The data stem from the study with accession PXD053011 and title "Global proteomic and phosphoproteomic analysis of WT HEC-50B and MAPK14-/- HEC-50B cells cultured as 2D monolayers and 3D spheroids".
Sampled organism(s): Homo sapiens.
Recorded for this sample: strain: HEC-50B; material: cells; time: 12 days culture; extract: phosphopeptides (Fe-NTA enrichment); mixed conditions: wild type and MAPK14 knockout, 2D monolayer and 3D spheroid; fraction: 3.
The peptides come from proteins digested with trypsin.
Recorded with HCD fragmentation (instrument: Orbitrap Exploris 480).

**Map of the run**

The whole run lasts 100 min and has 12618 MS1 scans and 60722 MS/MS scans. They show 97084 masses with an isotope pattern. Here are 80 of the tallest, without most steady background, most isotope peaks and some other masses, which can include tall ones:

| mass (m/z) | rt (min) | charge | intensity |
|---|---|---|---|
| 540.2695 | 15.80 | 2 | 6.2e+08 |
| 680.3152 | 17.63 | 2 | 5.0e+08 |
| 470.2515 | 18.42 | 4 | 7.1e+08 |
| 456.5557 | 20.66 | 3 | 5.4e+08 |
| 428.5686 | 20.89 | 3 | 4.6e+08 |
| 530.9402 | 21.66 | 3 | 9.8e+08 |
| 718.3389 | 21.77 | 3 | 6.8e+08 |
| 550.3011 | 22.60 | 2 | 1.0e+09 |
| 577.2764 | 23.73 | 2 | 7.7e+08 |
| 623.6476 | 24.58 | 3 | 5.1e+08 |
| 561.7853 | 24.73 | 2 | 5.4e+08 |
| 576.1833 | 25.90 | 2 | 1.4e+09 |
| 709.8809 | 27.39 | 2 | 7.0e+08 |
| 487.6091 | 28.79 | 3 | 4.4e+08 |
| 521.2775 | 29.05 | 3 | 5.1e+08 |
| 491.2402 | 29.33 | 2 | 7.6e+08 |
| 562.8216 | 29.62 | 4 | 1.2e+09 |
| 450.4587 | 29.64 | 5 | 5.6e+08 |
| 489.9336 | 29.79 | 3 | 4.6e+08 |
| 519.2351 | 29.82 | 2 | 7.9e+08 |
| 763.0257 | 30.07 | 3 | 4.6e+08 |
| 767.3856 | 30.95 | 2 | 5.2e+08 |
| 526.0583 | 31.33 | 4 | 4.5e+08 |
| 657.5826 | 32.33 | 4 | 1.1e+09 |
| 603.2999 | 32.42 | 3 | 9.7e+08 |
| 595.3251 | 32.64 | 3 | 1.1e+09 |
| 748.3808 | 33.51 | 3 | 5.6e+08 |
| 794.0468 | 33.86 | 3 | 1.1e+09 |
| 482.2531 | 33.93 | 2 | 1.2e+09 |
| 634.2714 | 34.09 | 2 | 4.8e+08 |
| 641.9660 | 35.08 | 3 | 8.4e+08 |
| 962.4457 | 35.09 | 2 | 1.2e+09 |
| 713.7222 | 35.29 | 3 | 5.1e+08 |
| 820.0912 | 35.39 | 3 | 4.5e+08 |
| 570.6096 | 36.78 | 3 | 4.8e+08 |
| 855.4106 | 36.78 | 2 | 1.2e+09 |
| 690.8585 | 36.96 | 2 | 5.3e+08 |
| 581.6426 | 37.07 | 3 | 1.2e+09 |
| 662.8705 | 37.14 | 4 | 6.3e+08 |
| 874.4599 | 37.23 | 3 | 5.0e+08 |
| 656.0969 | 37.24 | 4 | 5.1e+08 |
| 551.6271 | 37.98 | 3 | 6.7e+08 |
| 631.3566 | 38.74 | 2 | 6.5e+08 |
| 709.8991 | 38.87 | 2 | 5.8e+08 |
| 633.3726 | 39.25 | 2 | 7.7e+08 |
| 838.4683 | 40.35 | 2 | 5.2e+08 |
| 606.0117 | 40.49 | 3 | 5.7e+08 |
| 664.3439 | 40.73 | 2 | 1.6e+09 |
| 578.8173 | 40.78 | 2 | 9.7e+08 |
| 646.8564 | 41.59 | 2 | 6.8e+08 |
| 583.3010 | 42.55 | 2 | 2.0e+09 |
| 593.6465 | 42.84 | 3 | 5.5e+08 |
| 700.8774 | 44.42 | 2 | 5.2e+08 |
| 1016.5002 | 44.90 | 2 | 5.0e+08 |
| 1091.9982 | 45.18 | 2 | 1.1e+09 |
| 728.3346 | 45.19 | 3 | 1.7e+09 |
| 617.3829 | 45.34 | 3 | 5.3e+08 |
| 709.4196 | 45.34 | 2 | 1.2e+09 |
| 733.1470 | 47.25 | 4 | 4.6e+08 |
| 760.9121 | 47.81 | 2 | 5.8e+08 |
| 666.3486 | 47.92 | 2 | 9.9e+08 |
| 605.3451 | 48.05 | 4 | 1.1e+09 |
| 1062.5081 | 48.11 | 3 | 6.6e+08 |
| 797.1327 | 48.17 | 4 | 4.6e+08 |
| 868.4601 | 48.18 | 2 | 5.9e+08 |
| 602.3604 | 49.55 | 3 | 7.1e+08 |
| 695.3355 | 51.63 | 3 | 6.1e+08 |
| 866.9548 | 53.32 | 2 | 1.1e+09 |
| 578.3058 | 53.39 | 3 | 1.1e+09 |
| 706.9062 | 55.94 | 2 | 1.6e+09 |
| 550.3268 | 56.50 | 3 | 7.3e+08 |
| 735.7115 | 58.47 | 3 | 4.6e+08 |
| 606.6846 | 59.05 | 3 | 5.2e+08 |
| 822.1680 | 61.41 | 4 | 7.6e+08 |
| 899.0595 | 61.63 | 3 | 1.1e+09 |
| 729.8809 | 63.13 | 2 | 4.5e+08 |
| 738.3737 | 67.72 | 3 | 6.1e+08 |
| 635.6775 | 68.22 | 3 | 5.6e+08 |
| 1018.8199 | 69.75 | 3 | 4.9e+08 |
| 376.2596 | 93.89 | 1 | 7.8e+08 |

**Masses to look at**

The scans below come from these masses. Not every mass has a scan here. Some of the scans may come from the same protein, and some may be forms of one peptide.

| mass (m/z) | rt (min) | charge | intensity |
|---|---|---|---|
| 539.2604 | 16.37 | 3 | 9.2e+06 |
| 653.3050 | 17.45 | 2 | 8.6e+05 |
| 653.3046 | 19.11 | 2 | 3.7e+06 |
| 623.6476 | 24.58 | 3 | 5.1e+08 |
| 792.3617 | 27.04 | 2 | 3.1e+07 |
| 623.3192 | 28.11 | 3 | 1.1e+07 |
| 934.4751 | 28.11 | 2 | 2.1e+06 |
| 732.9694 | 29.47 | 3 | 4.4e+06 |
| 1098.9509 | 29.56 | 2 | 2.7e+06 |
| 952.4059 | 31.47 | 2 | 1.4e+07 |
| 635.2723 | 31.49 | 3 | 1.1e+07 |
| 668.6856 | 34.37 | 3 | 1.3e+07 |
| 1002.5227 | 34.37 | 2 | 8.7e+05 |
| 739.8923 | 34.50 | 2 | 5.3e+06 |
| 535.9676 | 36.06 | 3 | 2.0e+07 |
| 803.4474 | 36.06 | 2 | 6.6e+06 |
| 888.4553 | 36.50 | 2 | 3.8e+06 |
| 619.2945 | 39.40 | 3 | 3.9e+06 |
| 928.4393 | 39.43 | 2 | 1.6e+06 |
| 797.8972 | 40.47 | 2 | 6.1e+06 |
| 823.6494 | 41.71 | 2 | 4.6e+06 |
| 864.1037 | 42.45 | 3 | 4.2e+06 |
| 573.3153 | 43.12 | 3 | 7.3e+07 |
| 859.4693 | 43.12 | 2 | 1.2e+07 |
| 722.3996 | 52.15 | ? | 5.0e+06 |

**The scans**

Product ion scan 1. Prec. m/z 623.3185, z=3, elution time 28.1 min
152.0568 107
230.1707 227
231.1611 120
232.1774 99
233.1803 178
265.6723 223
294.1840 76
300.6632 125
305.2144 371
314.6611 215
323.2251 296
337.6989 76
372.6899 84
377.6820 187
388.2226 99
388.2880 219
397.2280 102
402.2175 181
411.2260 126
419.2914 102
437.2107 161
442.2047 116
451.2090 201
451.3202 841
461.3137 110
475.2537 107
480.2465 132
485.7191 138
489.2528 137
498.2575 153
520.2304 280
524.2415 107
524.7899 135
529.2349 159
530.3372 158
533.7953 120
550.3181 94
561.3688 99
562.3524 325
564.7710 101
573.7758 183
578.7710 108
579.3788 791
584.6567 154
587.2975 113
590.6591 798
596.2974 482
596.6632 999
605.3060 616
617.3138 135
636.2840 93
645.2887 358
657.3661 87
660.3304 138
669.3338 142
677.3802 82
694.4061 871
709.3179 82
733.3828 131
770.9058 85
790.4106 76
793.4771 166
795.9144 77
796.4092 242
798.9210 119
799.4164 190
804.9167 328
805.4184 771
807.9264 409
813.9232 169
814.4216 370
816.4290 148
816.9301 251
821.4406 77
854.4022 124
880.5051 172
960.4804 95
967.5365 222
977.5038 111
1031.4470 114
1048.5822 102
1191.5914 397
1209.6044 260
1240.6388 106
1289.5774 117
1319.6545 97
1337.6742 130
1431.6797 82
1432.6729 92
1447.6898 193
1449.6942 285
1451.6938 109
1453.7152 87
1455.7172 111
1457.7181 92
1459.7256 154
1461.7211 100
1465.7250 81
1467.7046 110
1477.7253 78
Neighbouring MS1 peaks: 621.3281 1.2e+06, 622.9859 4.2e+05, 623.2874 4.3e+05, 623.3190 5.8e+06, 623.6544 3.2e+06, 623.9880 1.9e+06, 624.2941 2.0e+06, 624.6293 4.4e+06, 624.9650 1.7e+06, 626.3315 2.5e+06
Fragment matches: y1 (451.32), y2 (579.38), y3 (694.41), y4 (793.48), y5 (880.51), y6 (967.54), y9 (1240.64), b1 (461.31), b1^2 (231.16), b2^2 (314.66), b5^2 (451.21), b9 (1289.58), b9^2 (645.29), b10^2 (709.32), y2-H2O (561.37), y2-NH3 (562.35), y3-NH3 (677.38), b2-H3PO4 (530.34), b2-H3PO4^2 (265.67), b3-H3PO4^2 (294.18), b4-H3PO4^2 (337.70), b4-H2O^2 (377.68), b5-H3PO4^2 (402.22), b5-H2O^2 (442.20), b6-H2O^2 (485.72), b7-H3PO4 (977.50), b7-H3PO4^2 (489.25), b7-H2O^2 (529.23), b8-H2O^2 (578.77), b9-H3PO4 (1191.59), b9-H3PO4^2 (596.30), b9-H2O^2 (636.28), b10-H3PO4 (1319.65), b10-H3PO4^2 (660.33), precursor-H3PO4^3 (590.66), precursor-H2O^3 (617.31), cleaved tag (305.21)
Call: [TMTpro]-RS[Phospho]GSESSVDQK[TMTpro]
Reliability: very high
Source protein: Serine/arginine repetitive matrix protein 2 (SRRM2, Q9UQ35)

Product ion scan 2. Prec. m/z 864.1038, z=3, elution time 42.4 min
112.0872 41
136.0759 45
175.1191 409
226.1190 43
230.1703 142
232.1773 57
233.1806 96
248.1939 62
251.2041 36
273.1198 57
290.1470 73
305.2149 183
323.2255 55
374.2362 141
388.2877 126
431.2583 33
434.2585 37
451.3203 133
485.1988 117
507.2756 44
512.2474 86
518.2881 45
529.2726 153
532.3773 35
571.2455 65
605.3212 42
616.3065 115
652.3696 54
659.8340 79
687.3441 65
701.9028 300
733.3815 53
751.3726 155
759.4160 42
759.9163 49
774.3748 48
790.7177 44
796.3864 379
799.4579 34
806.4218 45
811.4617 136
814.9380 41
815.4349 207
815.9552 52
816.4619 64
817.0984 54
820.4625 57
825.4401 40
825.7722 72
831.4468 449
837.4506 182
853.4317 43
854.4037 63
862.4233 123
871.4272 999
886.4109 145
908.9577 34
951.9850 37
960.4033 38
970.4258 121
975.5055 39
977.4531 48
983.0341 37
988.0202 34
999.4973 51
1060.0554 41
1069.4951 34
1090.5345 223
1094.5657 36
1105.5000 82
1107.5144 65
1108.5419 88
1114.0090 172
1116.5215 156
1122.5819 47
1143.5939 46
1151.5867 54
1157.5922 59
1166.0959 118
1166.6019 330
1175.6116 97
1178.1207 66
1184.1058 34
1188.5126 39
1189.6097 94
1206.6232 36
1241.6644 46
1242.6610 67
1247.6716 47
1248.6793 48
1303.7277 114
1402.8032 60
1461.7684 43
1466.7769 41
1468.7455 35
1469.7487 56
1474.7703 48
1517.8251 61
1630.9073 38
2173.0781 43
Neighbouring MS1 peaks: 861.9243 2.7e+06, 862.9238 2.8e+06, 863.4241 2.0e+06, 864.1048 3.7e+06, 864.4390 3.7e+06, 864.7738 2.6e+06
Fragment matches: y1 (175.12), y4 (529.27), y5 (616.31), y6 (687.34), y7 (774.37), y8 (871.43), y9 (1303.73), y9^2 (652.37), y10 (1402.80), y10^2 (701.90), y11 (1517.83), y11^2 (759.42), y12 (1630.91), y12^2 (815.96), y17^2 (1060.06), b6 (960.40), b8 (1188.51), y4-NH3 (512.25), y8-NH3 (854.40), b2-H3PO4 (431.26), b3-H3PO4 (518.29), b4-H3PO4 (605.32), b5-H3PO4 (733.38), b6-H3PO4 (862.42), b7-H3PO4 (975.51), b8-H3PO4 (1090.53), b9-H3PO4 (1189.61), b10-H3PO4^2 (811.46), precursor-H3PO4^3 (831.45), int(PQ) (226.12), int(VK[TMTpro]) (532.38), imm R-NH3 (112.09), cleaved tag (305.21), y11^2+i (759.92), y12^2+i (816.46)
Call: [TMTpro]-S[Phospho]GSSQELDVK[TMTpro]PSASPQER
Reliability: high
Source protein: Serine/arginine repetitive matrix protein 2 (SRRM2, Q9UQ35)

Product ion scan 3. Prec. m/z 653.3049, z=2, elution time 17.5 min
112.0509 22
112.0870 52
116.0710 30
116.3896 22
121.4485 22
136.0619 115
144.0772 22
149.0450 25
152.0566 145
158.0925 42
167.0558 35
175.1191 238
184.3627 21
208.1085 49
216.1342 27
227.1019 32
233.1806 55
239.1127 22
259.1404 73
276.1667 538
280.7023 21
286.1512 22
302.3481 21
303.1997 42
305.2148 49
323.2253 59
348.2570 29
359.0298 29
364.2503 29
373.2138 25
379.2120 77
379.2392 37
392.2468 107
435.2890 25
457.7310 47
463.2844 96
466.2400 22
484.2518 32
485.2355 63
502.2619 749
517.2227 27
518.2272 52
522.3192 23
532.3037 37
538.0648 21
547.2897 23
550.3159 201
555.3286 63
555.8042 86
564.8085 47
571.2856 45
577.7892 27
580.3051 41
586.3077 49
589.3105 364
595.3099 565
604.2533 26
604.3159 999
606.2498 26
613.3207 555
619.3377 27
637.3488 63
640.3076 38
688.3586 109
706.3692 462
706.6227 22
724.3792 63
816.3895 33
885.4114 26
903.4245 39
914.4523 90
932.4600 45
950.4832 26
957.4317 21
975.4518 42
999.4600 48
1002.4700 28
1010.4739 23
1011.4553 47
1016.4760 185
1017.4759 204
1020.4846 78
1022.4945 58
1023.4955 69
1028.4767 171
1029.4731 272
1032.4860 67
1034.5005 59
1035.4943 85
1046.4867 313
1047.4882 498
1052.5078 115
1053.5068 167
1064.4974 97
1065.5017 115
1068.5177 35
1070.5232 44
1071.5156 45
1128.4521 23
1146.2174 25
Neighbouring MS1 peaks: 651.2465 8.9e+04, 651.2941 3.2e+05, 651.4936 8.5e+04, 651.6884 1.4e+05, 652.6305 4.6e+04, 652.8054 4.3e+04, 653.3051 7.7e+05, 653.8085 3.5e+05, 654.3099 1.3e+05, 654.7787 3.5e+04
Fragment matches: y1 (175.12), y2 (276.17), y4 (502.26), b1 (392.25), b2 (463.28), b3 (550.32), b4 (637.35), y1-NH3 (158.09), y2-NH3 (259.14), y4-H2O (484.25), y4-NH3 (485.24), y5-H3PO4 (571.29), y8-H3PO4 (816.39), b3-H2O (532.30), b4-H2O (619.34), b5-H3PO4 (706.37), b7-H3PO4 (932.46), a1 (364.25), a2 (435.29), a3 (522.32), precursor-H3PO4^2 (604.32), imm R-NH3 (112.09), cleaved tag (305.21)
Call: [TMTpro]-SASSS[Phospho]PETR
Reliability: very high
Source protein: Serine/arginine repetitive matrix protein 2 (SRRM2, Q9UQ35)

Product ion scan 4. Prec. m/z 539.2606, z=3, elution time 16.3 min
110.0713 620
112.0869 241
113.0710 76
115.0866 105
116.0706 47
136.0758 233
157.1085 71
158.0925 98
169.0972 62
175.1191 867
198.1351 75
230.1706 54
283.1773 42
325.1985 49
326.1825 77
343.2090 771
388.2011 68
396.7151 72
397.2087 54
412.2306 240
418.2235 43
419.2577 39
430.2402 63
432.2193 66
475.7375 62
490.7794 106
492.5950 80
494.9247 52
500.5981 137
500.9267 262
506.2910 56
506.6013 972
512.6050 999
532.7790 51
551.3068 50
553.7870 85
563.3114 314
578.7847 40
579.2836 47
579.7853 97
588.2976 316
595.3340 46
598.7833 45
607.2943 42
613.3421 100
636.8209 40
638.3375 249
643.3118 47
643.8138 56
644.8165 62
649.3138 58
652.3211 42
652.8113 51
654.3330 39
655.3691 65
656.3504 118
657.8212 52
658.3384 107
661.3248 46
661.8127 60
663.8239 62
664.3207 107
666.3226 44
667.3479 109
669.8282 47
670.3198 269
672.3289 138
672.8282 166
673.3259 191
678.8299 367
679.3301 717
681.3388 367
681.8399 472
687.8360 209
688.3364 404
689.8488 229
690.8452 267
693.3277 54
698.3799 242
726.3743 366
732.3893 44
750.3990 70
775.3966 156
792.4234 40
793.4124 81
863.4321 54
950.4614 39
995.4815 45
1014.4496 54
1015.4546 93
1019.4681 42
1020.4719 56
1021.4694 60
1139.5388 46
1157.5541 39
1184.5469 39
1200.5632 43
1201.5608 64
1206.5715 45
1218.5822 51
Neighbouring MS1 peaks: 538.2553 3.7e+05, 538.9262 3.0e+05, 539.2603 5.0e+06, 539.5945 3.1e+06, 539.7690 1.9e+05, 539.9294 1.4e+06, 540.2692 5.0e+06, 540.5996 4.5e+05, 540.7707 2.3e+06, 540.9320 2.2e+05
Fragment matches: y1 (175.12), y3 (343.21), b2 (419.26), b3 (506.29), b4 (563.31), b5 (726.37), b6 (863.43), b6^2 (432.22), b7 (950.46), b7^2 (475.74), b8^2 (553.79), y1-H2O (157.11), y1-NH3 (158.09), y3-H2O (325.20), y3-NH3 (326.18), y4-H3PO4 (412.23), y6-H3PO4 (655.37), y7-H3PO4 (792.42), y7-H3PO4^2 (396.72), y11-H3PO4^2 (578.78), b9-H3PO4^2 (588.30), b10-H3PO4^2 (636.82), a5 (698.38), precursor-H3PO4^3 (506.60), imm H (110.07), imm R-NH3 (112.09), imm Y (136.08), y11-H3PO4^2+i (579.28)
Call: [TMTpro]-GGSGYHSRS[Phospho]PAR
Reliability: very high
Source protein: Serine/arginine repetitive matrix protein 2 (SRRM2, Q9UQ35)

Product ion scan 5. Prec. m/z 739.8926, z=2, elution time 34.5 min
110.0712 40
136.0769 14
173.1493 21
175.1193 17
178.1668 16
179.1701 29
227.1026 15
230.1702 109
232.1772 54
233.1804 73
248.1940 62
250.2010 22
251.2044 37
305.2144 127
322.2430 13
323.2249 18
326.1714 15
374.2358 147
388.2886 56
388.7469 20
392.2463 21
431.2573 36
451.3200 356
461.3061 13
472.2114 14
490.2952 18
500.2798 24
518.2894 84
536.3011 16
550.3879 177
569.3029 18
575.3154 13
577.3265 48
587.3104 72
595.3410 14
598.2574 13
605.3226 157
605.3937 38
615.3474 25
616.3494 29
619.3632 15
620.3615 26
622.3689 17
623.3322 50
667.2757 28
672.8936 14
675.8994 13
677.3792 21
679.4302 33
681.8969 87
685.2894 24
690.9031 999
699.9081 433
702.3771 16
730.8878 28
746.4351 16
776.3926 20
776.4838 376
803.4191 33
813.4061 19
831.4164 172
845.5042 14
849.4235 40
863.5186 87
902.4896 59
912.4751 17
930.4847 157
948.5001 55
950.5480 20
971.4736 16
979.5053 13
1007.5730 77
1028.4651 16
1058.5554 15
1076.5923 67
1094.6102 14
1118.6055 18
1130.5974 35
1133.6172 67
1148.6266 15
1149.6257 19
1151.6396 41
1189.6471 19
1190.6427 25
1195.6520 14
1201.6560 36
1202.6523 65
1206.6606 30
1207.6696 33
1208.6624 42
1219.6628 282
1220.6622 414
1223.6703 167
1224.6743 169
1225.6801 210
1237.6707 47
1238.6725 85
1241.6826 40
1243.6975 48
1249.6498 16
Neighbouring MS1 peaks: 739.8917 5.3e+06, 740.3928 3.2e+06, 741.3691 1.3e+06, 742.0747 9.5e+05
Fragment matches: y1 (451.32), y2 (550.39), y3 (679.43), y4 (776.48), y4^2 (388.75), y5 (863.52), y6 (950.55), y7 (1007.57), b1 (472.21), b7 (1028.47), y5-H2O (845.50), b2-H3PO4 (431.26), b3-H3PO4 (518.29), b3-H2O (598.26), b4-H3PO4 (605.32), b4-H2O (685.29), b5-H3PO4 (702.38), b6-H3PO4 (831.42), b7-H3PO4 (930.48), precursor-H3PO4^2 (690.90), precursor-H2O^2 (730.89), int(PE) (227.10), int(PEV) (326.17), cleaved tag (305.21)
Call: [TMTpro]-S[Phospho]GSSPEVK[TMTpro]
Reliability: very high
Source protein: Serine/arginine repetitive matrix protein 2 (SRRM2, Q9UQ35)

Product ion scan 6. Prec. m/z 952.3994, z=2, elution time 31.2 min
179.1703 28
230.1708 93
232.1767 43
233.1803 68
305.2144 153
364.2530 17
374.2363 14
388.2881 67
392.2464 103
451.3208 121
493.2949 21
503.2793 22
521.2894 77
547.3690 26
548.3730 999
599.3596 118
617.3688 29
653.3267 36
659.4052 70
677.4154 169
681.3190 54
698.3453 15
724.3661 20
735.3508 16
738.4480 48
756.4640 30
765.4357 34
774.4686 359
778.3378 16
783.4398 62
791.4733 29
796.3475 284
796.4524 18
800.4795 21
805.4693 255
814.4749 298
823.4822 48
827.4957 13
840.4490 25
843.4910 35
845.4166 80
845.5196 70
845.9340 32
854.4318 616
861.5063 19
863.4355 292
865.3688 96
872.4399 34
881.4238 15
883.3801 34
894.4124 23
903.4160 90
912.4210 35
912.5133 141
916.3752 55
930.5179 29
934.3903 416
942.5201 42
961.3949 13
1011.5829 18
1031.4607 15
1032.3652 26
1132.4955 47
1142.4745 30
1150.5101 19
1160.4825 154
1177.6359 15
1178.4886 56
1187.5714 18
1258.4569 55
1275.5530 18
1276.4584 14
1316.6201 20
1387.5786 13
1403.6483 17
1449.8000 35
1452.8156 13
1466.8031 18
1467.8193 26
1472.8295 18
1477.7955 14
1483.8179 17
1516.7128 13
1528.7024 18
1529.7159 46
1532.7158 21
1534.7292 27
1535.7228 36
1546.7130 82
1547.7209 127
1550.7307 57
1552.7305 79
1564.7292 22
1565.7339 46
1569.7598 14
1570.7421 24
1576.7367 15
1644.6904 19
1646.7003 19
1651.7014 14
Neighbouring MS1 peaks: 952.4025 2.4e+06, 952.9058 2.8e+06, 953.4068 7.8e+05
Fragment matches: y1 (451.32), y2 (548.37), y3 (677.42), y4 (774.47), b1 (392.25), b2 (521.29), b3 (681.32), b4 (796.35), y3-H2O (659.41), y4-H2O (756.46), y5-H3PO4 (843.49), b2-H2O (503.28), b4-H2O (778.34), b5-H3PO4 (865.37), b6-H3PO4 (1032.37), b8-H3PO4 (1258.46), a1 (364.25), a2 (493.29), a3 (653.33), precursor-H3PO4^2 (903.42), cleaved tag (305.21)
Call: [TMTpro]-SEC[Carbamidomethyl]DS[Phospho]S[Phospho]PEPK[TMTpro]
Reliability: high
Source protein: Serine/arginine repetitive matrix protein 2 (SRRM2, Q9UQ35)

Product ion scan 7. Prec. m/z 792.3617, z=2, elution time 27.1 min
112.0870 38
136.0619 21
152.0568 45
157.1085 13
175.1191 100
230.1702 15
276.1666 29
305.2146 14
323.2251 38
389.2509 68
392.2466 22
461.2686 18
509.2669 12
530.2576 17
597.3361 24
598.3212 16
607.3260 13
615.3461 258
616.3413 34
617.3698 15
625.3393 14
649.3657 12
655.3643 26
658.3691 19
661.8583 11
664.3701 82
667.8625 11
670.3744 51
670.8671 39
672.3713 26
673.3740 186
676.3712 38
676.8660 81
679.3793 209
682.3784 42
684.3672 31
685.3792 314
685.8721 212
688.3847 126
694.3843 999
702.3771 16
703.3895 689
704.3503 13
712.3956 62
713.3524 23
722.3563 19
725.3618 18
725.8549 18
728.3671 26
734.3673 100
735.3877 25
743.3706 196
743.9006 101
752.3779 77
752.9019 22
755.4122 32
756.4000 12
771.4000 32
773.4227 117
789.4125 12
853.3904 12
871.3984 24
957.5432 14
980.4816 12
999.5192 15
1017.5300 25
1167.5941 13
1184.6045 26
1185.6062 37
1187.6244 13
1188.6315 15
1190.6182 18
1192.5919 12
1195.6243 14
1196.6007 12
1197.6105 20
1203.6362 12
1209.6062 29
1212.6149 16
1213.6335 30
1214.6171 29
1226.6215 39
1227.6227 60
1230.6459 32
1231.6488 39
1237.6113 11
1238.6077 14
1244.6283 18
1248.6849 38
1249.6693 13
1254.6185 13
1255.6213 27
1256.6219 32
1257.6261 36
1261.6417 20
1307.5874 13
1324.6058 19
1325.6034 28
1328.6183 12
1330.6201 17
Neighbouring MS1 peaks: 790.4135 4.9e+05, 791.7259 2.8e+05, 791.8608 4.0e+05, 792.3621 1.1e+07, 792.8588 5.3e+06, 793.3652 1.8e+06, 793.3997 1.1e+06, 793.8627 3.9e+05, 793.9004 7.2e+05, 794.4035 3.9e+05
Fragment matches: y1 (175.12), y2 (276.17), y3 (389.25), y5 (615.35), b1 (392.25), y1-H2O (157.11), y5-H2O (597.34), y5-NH3 (598.32), y6-H3PO4 (684.37), y7-H3PO4 (771.40), b2-H3PO4 (461.27), b3-H3PO4 (617.37), b5-H3PO4 (871.40), precursor-H3PO4^2 (743.37), imm R-NH3 (112.09), cleaved tag (305.21)
Call: [TMTpro]-SS[Phospho]RSS[Phospho]PELTR
Reliability: low
Lower-ranked matches: [TMTpro]-SS[Phospho]RS[Phospho]SPELTR (very low); [TMTpro]-S[Phospho]SRSS[Phospho]PELTR (very low)
Source protein: Serine/arginine repetitive matrix protein 2 (SRRM2, Q9UQ35)

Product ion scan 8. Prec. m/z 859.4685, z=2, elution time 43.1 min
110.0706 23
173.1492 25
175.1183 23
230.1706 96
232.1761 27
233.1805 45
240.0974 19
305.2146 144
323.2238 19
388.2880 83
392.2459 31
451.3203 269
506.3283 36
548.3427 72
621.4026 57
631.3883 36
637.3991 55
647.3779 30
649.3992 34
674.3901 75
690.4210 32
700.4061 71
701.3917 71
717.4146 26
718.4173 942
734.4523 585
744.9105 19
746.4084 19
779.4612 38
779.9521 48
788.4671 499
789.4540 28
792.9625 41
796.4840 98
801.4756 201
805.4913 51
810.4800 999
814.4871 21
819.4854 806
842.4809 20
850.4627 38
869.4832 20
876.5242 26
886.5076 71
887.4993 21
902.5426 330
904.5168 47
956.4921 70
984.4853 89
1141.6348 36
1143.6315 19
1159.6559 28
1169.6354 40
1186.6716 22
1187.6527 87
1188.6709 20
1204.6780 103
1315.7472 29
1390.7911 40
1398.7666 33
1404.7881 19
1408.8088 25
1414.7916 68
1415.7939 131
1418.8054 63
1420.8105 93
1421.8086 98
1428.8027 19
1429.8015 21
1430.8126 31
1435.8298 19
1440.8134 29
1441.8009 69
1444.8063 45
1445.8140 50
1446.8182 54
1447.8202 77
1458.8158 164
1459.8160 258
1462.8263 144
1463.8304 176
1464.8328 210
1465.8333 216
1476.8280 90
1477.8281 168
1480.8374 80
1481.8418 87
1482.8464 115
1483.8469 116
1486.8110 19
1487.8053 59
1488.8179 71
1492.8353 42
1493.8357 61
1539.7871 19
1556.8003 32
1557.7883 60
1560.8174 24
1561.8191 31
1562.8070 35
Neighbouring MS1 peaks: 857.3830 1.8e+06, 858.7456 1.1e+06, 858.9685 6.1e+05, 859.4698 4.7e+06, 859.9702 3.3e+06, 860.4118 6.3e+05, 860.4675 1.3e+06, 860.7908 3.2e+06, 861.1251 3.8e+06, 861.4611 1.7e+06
Fragment matches: y1 (451.32), y2 (637.40), y3 (734.45), y4 (805.49), y5 (902.54), b1 (392.25), b2 (548.34), b3 (649.40), b6 (984.49), y4-NH3 (788.47), b3-H2O (631.39), b4-H3PO4 (718.42), b6-H3PO4 (886.51), b8-H3PO4 (1169.64), a3 (621.40), a6 (956.49), precursor-H3PO4^2 (810.48), precursor-H2O^2 (850.46), cleaved tag (305.21)
Call: [TMTpro]-SRTS[Phospho]PAPWK[TMTpro]
Reliability: very high
Source protein: Serine/arginine repetitive matrix protein 2 (SRRM2, Q9UQ35)

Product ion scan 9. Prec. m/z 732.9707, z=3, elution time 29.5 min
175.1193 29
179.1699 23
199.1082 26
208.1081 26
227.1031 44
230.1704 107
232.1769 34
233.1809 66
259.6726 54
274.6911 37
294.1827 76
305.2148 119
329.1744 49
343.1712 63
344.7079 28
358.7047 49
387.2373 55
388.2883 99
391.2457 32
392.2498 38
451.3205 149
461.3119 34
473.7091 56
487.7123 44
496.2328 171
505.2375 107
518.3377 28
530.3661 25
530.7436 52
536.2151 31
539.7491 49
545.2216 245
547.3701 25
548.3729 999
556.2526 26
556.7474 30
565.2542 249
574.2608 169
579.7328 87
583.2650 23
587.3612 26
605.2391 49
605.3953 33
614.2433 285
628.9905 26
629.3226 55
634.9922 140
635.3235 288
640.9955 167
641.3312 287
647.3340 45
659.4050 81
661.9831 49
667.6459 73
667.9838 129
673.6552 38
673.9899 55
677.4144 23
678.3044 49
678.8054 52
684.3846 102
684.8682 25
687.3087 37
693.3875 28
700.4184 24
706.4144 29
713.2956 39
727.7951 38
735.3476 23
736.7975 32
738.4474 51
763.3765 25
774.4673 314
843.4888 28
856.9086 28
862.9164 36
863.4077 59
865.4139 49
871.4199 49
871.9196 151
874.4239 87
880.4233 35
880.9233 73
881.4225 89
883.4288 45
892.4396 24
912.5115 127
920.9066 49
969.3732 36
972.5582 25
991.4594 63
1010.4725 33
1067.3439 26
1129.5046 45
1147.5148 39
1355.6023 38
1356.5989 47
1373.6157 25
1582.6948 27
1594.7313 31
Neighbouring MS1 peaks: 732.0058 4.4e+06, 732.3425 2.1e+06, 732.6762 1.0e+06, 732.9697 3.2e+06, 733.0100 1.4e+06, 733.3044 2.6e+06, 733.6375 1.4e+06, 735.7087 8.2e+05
Compared with scan 6, this peptide measures about 293.11 Da heavier. Shared peaks include that scan's y1, y2, y3 and y4.
Fragment matches: y1 (451.32), y2 (548.37), y2^2 (274.69), y3 (677.41), y4 (774.47), b2 (518.34), b2^2 (259.67), b3^2 (343.17), b5^2 (487.71), b6^2 (545.22), y2-H2O (530.37), y3-H2O (659.41), y5-H3PO4 (843.49), b3-H3PO4 (587.36), b3-H3PO4^2 (294.18), b4-H3PO4^2 (358.70), b6-H3PO4 (991.46), b6-H3PO4^2 (496.23), b6-H2O^2 (536.22), b7-H3PO4^2 (579.73), cleaved tag (305.21)
Call: [TMTpro]-GRS[Phospho]EC[Carbamidomethyl]DS[Phospho]S[Phospho]PEPK[TMTpro]
Reliability: very high
Source protein: Serine/arginine repetitive matrix protein 2 (SRRM2, Q9UQ35)

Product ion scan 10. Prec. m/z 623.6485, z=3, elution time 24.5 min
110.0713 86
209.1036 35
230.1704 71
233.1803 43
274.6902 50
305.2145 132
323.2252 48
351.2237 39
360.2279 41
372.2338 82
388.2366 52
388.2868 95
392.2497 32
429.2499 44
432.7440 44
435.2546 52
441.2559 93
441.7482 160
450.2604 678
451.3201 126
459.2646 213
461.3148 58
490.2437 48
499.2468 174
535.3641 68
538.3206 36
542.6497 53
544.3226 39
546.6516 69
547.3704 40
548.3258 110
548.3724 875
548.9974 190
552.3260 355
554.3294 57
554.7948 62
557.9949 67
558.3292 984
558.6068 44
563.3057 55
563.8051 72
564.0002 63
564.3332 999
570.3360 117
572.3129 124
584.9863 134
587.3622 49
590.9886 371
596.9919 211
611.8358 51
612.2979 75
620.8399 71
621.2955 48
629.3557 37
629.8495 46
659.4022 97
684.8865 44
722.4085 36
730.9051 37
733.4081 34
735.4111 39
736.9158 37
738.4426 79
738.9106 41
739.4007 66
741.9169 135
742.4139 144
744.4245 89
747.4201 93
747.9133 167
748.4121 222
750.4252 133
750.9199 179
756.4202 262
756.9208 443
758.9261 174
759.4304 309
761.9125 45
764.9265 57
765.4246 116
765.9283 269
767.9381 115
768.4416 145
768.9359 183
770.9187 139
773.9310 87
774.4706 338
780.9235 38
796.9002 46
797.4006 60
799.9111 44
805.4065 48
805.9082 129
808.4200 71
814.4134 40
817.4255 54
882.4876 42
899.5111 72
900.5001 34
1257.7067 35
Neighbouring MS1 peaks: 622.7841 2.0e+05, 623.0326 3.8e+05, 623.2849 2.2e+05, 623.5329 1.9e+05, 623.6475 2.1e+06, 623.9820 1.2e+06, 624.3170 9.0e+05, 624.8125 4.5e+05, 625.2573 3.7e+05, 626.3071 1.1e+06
Fragment matches: y1 (451.32), y2 (548.37), y2^2 (274.69), y4 (774.47), b1 (461.31), y3-H2O (659.40), b3-H3PO4 (587.36), b4-H3PO4^2 (372.23), b6-H3PO4^2 (499.25), b8-H3PO4^2 (612.30), precursor-H3PO4^3 (590.99), cleaved tag (305.21)
Call: [TMTpro]-RGS[Phospho]RSS[Phospho]PEPK[TMTpro]
Reliability: moderate
Lower-ranked matches: [TMTpro]-RGS[Phospho]RS[Phospho]SPEPK[TMTpro] (very low)
Source protein: Serine/arginine repetitive matrix protein 2 (SRRM2, Q9UQ35)

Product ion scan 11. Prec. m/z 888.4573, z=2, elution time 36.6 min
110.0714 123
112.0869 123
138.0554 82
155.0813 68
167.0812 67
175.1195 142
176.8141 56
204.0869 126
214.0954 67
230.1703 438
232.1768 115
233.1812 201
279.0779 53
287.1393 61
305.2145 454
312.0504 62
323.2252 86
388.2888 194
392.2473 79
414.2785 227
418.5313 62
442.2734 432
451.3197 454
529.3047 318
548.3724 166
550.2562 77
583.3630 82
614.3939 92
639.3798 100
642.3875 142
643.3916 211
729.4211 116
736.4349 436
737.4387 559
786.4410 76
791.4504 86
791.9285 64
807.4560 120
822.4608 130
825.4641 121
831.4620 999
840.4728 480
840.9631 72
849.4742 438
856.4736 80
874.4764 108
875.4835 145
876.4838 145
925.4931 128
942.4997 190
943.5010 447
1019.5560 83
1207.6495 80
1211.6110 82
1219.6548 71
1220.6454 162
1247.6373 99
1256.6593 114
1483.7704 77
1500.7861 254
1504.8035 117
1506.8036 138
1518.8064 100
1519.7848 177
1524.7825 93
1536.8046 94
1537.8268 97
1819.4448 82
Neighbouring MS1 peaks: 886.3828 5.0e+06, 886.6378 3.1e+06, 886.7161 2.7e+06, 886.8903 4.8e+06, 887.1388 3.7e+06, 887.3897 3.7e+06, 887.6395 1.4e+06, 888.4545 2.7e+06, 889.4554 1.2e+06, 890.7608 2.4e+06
Fragment matches: y1 (451.32), y3 (639.38), y4 (736.43), b1 (442.27), b2 (529.30), b3 (642.39), b4 (729.42), b5 (786.44), b7-H3PO4 (942.50), a1 (414.28), a3 (614.39), imm H (110.07), cleaved tag (305.21)
Call: [TMTpro]-HSLSGSS[Phospho]PGMK[TMTpro]
Reliability: moderate
Lower-ranked matches: [TMTpro]-HSLSGS[Phospho]SPGMK[TMTpro] (very low)
Source protein: Serine/arginine repetitive matrix protein 2 (SRRM2, Q9UQ35)

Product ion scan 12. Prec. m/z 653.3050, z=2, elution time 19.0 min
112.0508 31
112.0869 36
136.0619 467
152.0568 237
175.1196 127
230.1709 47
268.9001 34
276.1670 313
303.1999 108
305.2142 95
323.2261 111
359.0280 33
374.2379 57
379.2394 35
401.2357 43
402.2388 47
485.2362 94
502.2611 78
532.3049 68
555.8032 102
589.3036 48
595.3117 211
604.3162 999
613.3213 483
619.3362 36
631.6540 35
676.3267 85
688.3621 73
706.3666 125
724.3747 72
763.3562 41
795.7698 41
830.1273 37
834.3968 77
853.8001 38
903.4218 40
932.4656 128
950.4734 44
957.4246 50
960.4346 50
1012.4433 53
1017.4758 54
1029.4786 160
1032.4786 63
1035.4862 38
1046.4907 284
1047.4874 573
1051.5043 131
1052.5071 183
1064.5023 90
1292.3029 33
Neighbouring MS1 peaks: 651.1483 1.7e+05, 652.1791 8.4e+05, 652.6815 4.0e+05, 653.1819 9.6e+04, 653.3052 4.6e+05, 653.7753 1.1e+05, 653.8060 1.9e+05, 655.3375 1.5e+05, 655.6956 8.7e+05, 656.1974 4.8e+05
Same precursor as scan 3, but 2 min later. A modification may sit on another residue here, which would move the fragments between the two sites. Recurring here: that scan's y1, y2 and y4.
Fragment matches: y1 (175.12), y2 (276.17), y4 (502.26), y5 (589.30), y6 (676.33), y7 (763.36), y8 (834.40), y4-NH3 (485.24), b3-H3PO4 (532.30), b4-H3PO4 (619.34), b5-H3PO4 (706.37), b7-H3PO4 (932.47), b7-H2O (1012.44), precursor-H3PO4^2 (604.32), imm R-NH3 (112.09), cleaved tag (305.21)
Call: [TMTpro]-S[Phospho]ASSSPETR
Reliability: very high
Source protein: Serine/arginine repetitive matrix protein 2 (SRRM2, Q9UQ35)

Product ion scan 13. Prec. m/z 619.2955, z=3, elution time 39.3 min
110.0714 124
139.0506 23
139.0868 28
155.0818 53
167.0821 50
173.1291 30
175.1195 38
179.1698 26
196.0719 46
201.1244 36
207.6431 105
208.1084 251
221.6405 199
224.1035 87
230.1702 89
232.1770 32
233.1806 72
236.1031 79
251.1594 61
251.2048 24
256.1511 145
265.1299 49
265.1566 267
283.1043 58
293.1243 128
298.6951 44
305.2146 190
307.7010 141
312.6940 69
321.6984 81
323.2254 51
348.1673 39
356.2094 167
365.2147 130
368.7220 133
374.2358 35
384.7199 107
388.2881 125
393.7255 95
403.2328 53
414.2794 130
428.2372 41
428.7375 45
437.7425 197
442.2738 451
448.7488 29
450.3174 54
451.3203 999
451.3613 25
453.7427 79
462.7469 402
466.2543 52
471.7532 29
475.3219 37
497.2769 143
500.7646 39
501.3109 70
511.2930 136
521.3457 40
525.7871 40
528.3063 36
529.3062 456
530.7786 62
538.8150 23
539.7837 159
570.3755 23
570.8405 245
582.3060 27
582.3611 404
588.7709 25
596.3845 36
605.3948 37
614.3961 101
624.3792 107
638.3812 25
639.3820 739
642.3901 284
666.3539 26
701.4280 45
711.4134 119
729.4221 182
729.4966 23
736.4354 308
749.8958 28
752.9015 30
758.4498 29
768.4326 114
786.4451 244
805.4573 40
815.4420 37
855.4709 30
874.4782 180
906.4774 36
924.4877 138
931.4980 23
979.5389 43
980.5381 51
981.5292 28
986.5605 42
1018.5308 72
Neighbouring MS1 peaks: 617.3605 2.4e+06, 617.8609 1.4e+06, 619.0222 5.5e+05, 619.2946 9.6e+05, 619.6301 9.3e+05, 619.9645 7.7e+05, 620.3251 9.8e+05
Fragment matches: y1 (451.32), y2 (582.36), y3 (639.38), y4 (736.44), y4^2 (368.72), b1 (442.27), b1^2 (221.64), b2 (529.31), b2^2 (265.16), b3 (642.39), b3^2 (321.70), b4 (729.42), b4^2 (365.21), b5 (786.45), b5^2 (393.73), y5-H3PO4 (805.46), y5-H3PO4^2 (403.23), b2-H2O (511.29), b2-H2O^2 (256.15), b3-H2O (624.38), b3-H2O^2 (312.69), b4-H2O (711.41), b4-H2O^2 (356.21), b5-H2O (768.43), b5-H2O^2 (384.72), b6-H3PO4 (855.47), b6-H3PO4^2 (428.24), b9-H3PO4^2 (588.77), a1 (414.28), a2 (501.31), a3 (614.40), a4 (701.43), a5 (758.45), int(PG) (155.08), int(SL-CO) (173.13), int(SL) (201.12), imm H (110.07), cleaved tag (305.21), b6-H3PO4^2+i (428.74)
Call: [TMTpro]-HSLSGS[Phospho]S[Phospho]PGMK[TMTpro]
Reliability: very high
Source protein: Serine/arginine repetitive matrix protein 2 (SRRM2, Q9UQ35)

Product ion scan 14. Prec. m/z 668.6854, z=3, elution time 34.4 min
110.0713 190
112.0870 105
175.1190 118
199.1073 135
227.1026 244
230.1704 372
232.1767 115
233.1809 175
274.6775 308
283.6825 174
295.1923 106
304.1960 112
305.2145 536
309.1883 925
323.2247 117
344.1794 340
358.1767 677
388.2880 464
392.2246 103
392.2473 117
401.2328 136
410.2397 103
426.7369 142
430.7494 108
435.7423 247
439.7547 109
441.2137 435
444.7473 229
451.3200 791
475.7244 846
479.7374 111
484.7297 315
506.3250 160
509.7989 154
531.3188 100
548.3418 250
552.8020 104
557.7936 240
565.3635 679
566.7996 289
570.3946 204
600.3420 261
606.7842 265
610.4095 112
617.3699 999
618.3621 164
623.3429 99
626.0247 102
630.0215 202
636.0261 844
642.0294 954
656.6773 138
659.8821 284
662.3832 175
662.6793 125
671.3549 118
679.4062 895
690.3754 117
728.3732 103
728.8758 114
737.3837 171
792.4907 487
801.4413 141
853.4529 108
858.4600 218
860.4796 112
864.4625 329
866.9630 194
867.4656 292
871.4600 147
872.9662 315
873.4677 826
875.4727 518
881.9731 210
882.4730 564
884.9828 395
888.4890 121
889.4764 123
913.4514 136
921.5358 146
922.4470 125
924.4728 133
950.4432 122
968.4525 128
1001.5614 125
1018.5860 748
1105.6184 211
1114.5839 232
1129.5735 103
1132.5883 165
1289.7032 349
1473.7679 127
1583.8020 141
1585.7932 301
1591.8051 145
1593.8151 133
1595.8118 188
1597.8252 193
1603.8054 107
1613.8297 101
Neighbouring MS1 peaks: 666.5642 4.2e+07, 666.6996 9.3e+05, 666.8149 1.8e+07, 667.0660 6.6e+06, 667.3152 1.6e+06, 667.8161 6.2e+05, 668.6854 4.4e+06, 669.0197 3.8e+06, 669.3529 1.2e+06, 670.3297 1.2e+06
Fragment matches: y1 (451.32), y2 (565.36), y3 (679.41), y4 (792.49), y5 (921.54), y6 (1018.59), y6^2 (509.80), y7 (1105.62), y9 (1289.70), b1 (392.25), b2^2 (274.68), b3^2 (358.18), b8^2 (606.78), y3-NH3 (662.38), y6-NH3 (1001.56), b2-NH3 (531.32), b3-H3PO4 (617.37), b3-H3PO4^2 (309.19), b5-H3PO4^2 (401.23), b5-H2O^2 (441.21), b6-H3PO4 (888.49), b6-H2O (968.45), b6-H3PO4^2 (444.75), b6-H2O^2 (484.73), b8-H3PO4 (1114.58), b8-H3PO4^2 (557.79), b10-H3PO4^2 (671.35), b11-H3PO4^2 (728.37), precursor-H3PO4^3 (636.03), precursor-H2O^3 (662.68), int(PE-CO) (199.11), int(PE) (227.10), imm R-NH3 (112.09), cleaved tag (305.21), b11-H3PO4^2+i (728.88)
Call: [TMTpro]-SRS[Phospho]PSSPELNNK[TMTpro]
Reliability: very high
Source protein: Serine/arginine repetitive matrix protein 2 (SRRM2, Q9UQ35)

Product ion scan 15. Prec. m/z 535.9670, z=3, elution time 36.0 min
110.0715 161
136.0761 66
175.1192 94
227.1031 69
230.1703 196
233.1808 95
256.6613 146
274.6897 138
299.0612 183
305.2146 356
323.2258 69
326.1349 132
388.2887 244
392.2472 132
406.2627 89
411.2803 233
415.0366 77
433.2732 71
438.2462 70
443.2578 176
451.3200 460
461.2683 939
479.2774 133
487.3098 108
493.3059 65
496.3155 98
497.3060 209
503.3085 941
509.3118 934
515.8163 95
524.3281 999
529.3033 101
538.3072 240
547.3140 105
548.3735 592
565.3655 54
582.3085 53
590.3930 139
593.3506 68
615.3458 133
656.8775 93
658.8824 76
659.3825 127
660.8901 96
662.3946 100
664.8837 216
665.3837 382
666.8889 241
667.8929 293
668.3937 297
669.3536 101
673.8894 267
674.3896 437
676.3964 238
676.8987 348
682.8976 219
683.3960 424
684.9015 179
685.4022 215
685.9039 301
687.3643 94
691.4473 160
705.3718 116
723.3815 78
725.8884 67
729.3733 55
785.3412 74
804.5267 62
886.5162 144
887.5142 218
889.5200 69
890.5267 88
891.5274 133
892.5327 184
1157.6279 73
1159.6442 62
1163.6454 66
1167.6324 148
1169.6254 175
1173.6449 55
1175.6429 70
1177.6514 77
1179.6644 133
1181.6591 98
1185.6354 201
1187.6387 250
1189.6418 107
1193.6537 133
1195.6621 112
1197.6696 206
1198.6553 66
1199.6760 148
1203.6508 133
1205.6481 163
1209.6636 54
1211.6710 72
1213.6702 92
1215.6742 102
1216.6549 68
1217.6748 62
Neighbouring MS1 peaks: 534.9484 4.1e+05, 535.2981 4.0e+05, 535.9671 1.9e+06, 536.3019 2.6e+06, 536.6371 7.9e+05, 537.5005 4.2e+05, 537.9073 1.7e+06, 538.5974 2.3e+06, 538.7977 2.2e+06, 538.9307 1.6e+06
Fragment matches: y1 (451.32), y4^2 (411.28), y6^2 (524.33), b1 (392.25), b4 (785.34), y2-NH3 (590.39), y3-NH3 (691.45), y4-NH3 (804.53), y6-NH3^2 (515.82), b2-H3PO4 (461.27), b4-H3PO4 (687.36), b7-H3PO4^2 (529.30), precursor-H3PO4^3 (503.31), cleaved tag (305.21)
Call: [TMTpro]-SS[Phospho]PELTRK[TMTpro]
Reliability: high
Source protein: Serine/arginine repetitive matrix protein 2 (SRRM2, Q9UQ35)

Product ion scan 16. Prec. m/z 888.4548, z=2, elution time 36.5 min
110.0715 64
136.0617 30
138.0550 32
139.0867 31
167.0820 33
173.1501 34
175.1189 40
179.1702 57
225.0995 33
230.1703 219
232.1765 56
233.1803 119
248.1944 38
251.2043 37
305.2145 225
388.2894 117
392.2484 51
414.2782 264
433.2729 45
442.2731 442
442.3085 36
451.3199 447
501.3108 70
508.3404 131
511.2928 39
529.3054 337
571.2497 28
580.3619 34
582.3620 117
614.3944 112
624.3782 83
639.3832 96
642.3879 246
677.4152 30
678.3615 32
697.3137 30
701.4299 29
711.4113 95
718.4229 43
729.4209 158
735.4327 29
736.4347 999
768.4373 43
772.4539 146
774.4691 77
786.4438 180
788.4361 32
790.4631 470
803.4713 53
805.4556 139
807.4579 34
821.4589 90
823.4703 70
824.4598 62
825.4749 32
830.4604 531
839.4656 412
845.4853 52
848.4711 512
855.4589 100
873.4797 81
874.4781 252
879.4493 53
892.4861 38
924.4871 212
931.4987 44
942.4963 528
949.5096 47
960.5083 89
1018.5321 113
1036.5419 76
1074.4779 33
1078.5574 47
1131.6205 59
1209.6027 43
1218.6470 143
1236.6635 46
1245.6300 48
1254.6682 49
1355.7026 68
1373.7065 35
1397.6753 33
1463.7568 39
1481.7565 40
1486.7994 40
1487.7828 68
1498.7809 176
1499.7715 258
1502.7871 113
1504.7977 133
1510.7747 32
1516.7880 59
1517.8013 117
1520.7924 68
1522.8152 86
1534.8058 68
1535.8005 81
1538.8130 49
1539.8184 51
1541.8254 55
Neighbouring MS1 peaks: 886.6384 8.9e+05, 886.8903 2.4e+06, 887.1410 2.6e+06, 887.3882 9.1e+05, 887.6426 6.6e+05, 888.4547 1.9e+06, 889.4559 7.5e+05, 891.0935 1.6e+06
Against scan 13, the neutral mass is about 79.97 Da lighter. Shared peaks include scan 13's b2, b3, b4, b5, y1, y2, y3 and y4.
Fragment matches: y1 (451.32), y2 (582.36), y3 (639.38), y4 (736.43), b1 (442.27), b2 (529.31), b3 (642.39), b4 (729.42), b5 (786.44), b6 (873.48), y4-H2O (718.42), y5-H3PO4 (805.46), y6-H3PO4 (892.49), y7-H3PO4 (949.51), y8-H3PO4 (1036.54), y10-H3PO4 (1236.66), b2-H2O (511.29), b3-H2O (624.38), b4-H2O (711.41), b5-H2O (768.44), b6-H2O (855.46), b7-H3PO4 (942.50), a1 (414.28), a2 (501.31), a3 (614.39), a4 (701.43), a6 (845.49), precursor-H3PO4^2 (839.47), precursor-H2O^2 (879.45), imm H (110.07), cleaved tag (305.21)
Call: [TMTpro]-HSLSGSS[Phospho]PGMK[TMTpro]
Reliability: high
Source protein: Serine/arginine repetitive matrix protein 2 (SRRM2, Q9UQ35)

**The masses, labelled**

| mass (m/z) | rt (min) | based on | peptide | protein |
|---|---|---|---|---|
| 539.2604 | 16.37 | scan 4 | [TMTpro]-GGSGYHSRS[Phospho]PAR | SRRM2 |
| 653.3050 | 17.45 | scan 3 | [TMTpro]-SASSS[Phospho]PETR | SRRM2 |
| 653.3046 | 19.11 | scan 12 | [TMTpro]-S[Phospho]ASSSPETR | SRRM2 |
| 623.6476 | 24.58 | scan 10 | [TMTpro]-RGS[Phospho]RSS[Phospho]PEPK[TMTpro] (site uncertain) | SRRM2 |
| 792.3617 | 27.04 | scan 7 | [TMTpro]-SS[Phospho]RSS[Phospho]PELTR (site uncertain) | SRRM2 |
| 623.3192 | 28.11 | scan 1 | [TMTpro]-RS[Phospho]GSESSVDQK[TMTpro] | SRRM2 |
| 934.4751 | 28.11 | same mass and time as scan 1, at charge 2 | [TMTpro]-RS[Phospho]GSESSVDQK[TMTpro] | SRRM2 |
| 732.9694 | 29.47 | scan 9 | [TMTpro]-GRS[Phospho]EC[Carbamidomethyl]DS[Phospho]S[Phospho]PEPK[TMTpro] | SRRM2 |
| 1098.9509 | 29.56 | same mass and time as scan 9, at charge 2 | [TMTpro]-GRS[Phospho]EC[Carbamidomethyl]DS[Phospho]S[Phospho]PEPK[TMTpro] | SRRM2 |
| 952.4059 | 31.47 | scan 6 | [TMTpro]-SEC[Carbamidomethyl]DS[Phospho]S[Phospho]PEPK[TMTpro] | SRRM2 |
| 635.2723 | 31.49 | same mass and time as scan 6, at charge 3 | [TMTpro]-SEC[Carbamidomethyl]DS[Phospho]S[Phospho]PEPK[TMTpro] | SRRM2 |
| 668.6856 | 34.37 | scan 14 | [TMTpro]-SRS[Phospho]PSSPELNNK[TMTpro] | SRRM2 |
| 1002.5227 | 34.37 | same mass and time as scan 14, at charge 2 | [TMTpro]-SRS[Phospho]PSSPELNNK[TMTpro] | SRRM2 |
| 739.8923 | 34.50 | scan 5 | [TMTpro]-S[Phospho]GSSPEVK[TMTpro] | SRRM2 |
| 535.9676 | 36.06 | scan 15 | [TMTpro]-SS[Phospho]PELTRK[TMTpro] | SRRM2 |
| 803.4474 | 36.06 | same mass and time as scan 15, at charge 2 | [TMTpro]-SS[Phospho]PELTRK[TMTpro] | SRRM2 |
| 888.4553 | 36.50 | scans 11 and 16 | [TMTpro]-HSLSGSS[Phospho]PGMK[TMTpro] | SRRM2 |
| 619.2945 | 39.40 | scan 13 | [TMTpro]-HSLSGS[Phospho]S[Phospho]PGMK[TMTpro] | SRRM2 |
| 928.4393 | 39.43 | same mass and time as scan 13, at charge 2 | [TMTpro]-HSLSGS[Phospho]S[Phospho]PGMK[TMTpro] | SRRM2 |
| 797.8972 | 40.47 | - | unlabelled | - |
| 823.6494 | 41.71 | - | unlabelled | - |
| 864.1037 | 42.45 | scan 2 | [TMTpro]-S[Phospho]GSSQELDVK[TMTpro]PSASPQER | SRRM2 |
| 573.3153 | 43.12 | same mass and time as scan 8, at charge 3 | [TMTpro]-SRTS[Phospho]PAPWK[TMTpro] | SRRM2 |
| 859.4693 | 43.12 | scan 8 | [TMTpro]-SRTS[Phospho]PAPWK[TMTpro] | SRRM2 |
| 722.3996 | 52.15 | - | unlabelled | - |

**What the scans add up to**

- Scans 1, 2, 3, 4, 5, 6, 7, 8, 9, 10, 11, 12, 13, 14, 15 and 16: 13 peptides of Serine/arginine repetitive matrix protein 2 (SRRM2, Q9UQ35). These scans cover residues 1457-1467, 1476-1487, 1497-1508, 1516-1526, 1539-1556, 1598-1605, 1670-1679, 1690-1700, 1709-1717, 1816-1827 and 1854-1862 of its 2752 residues.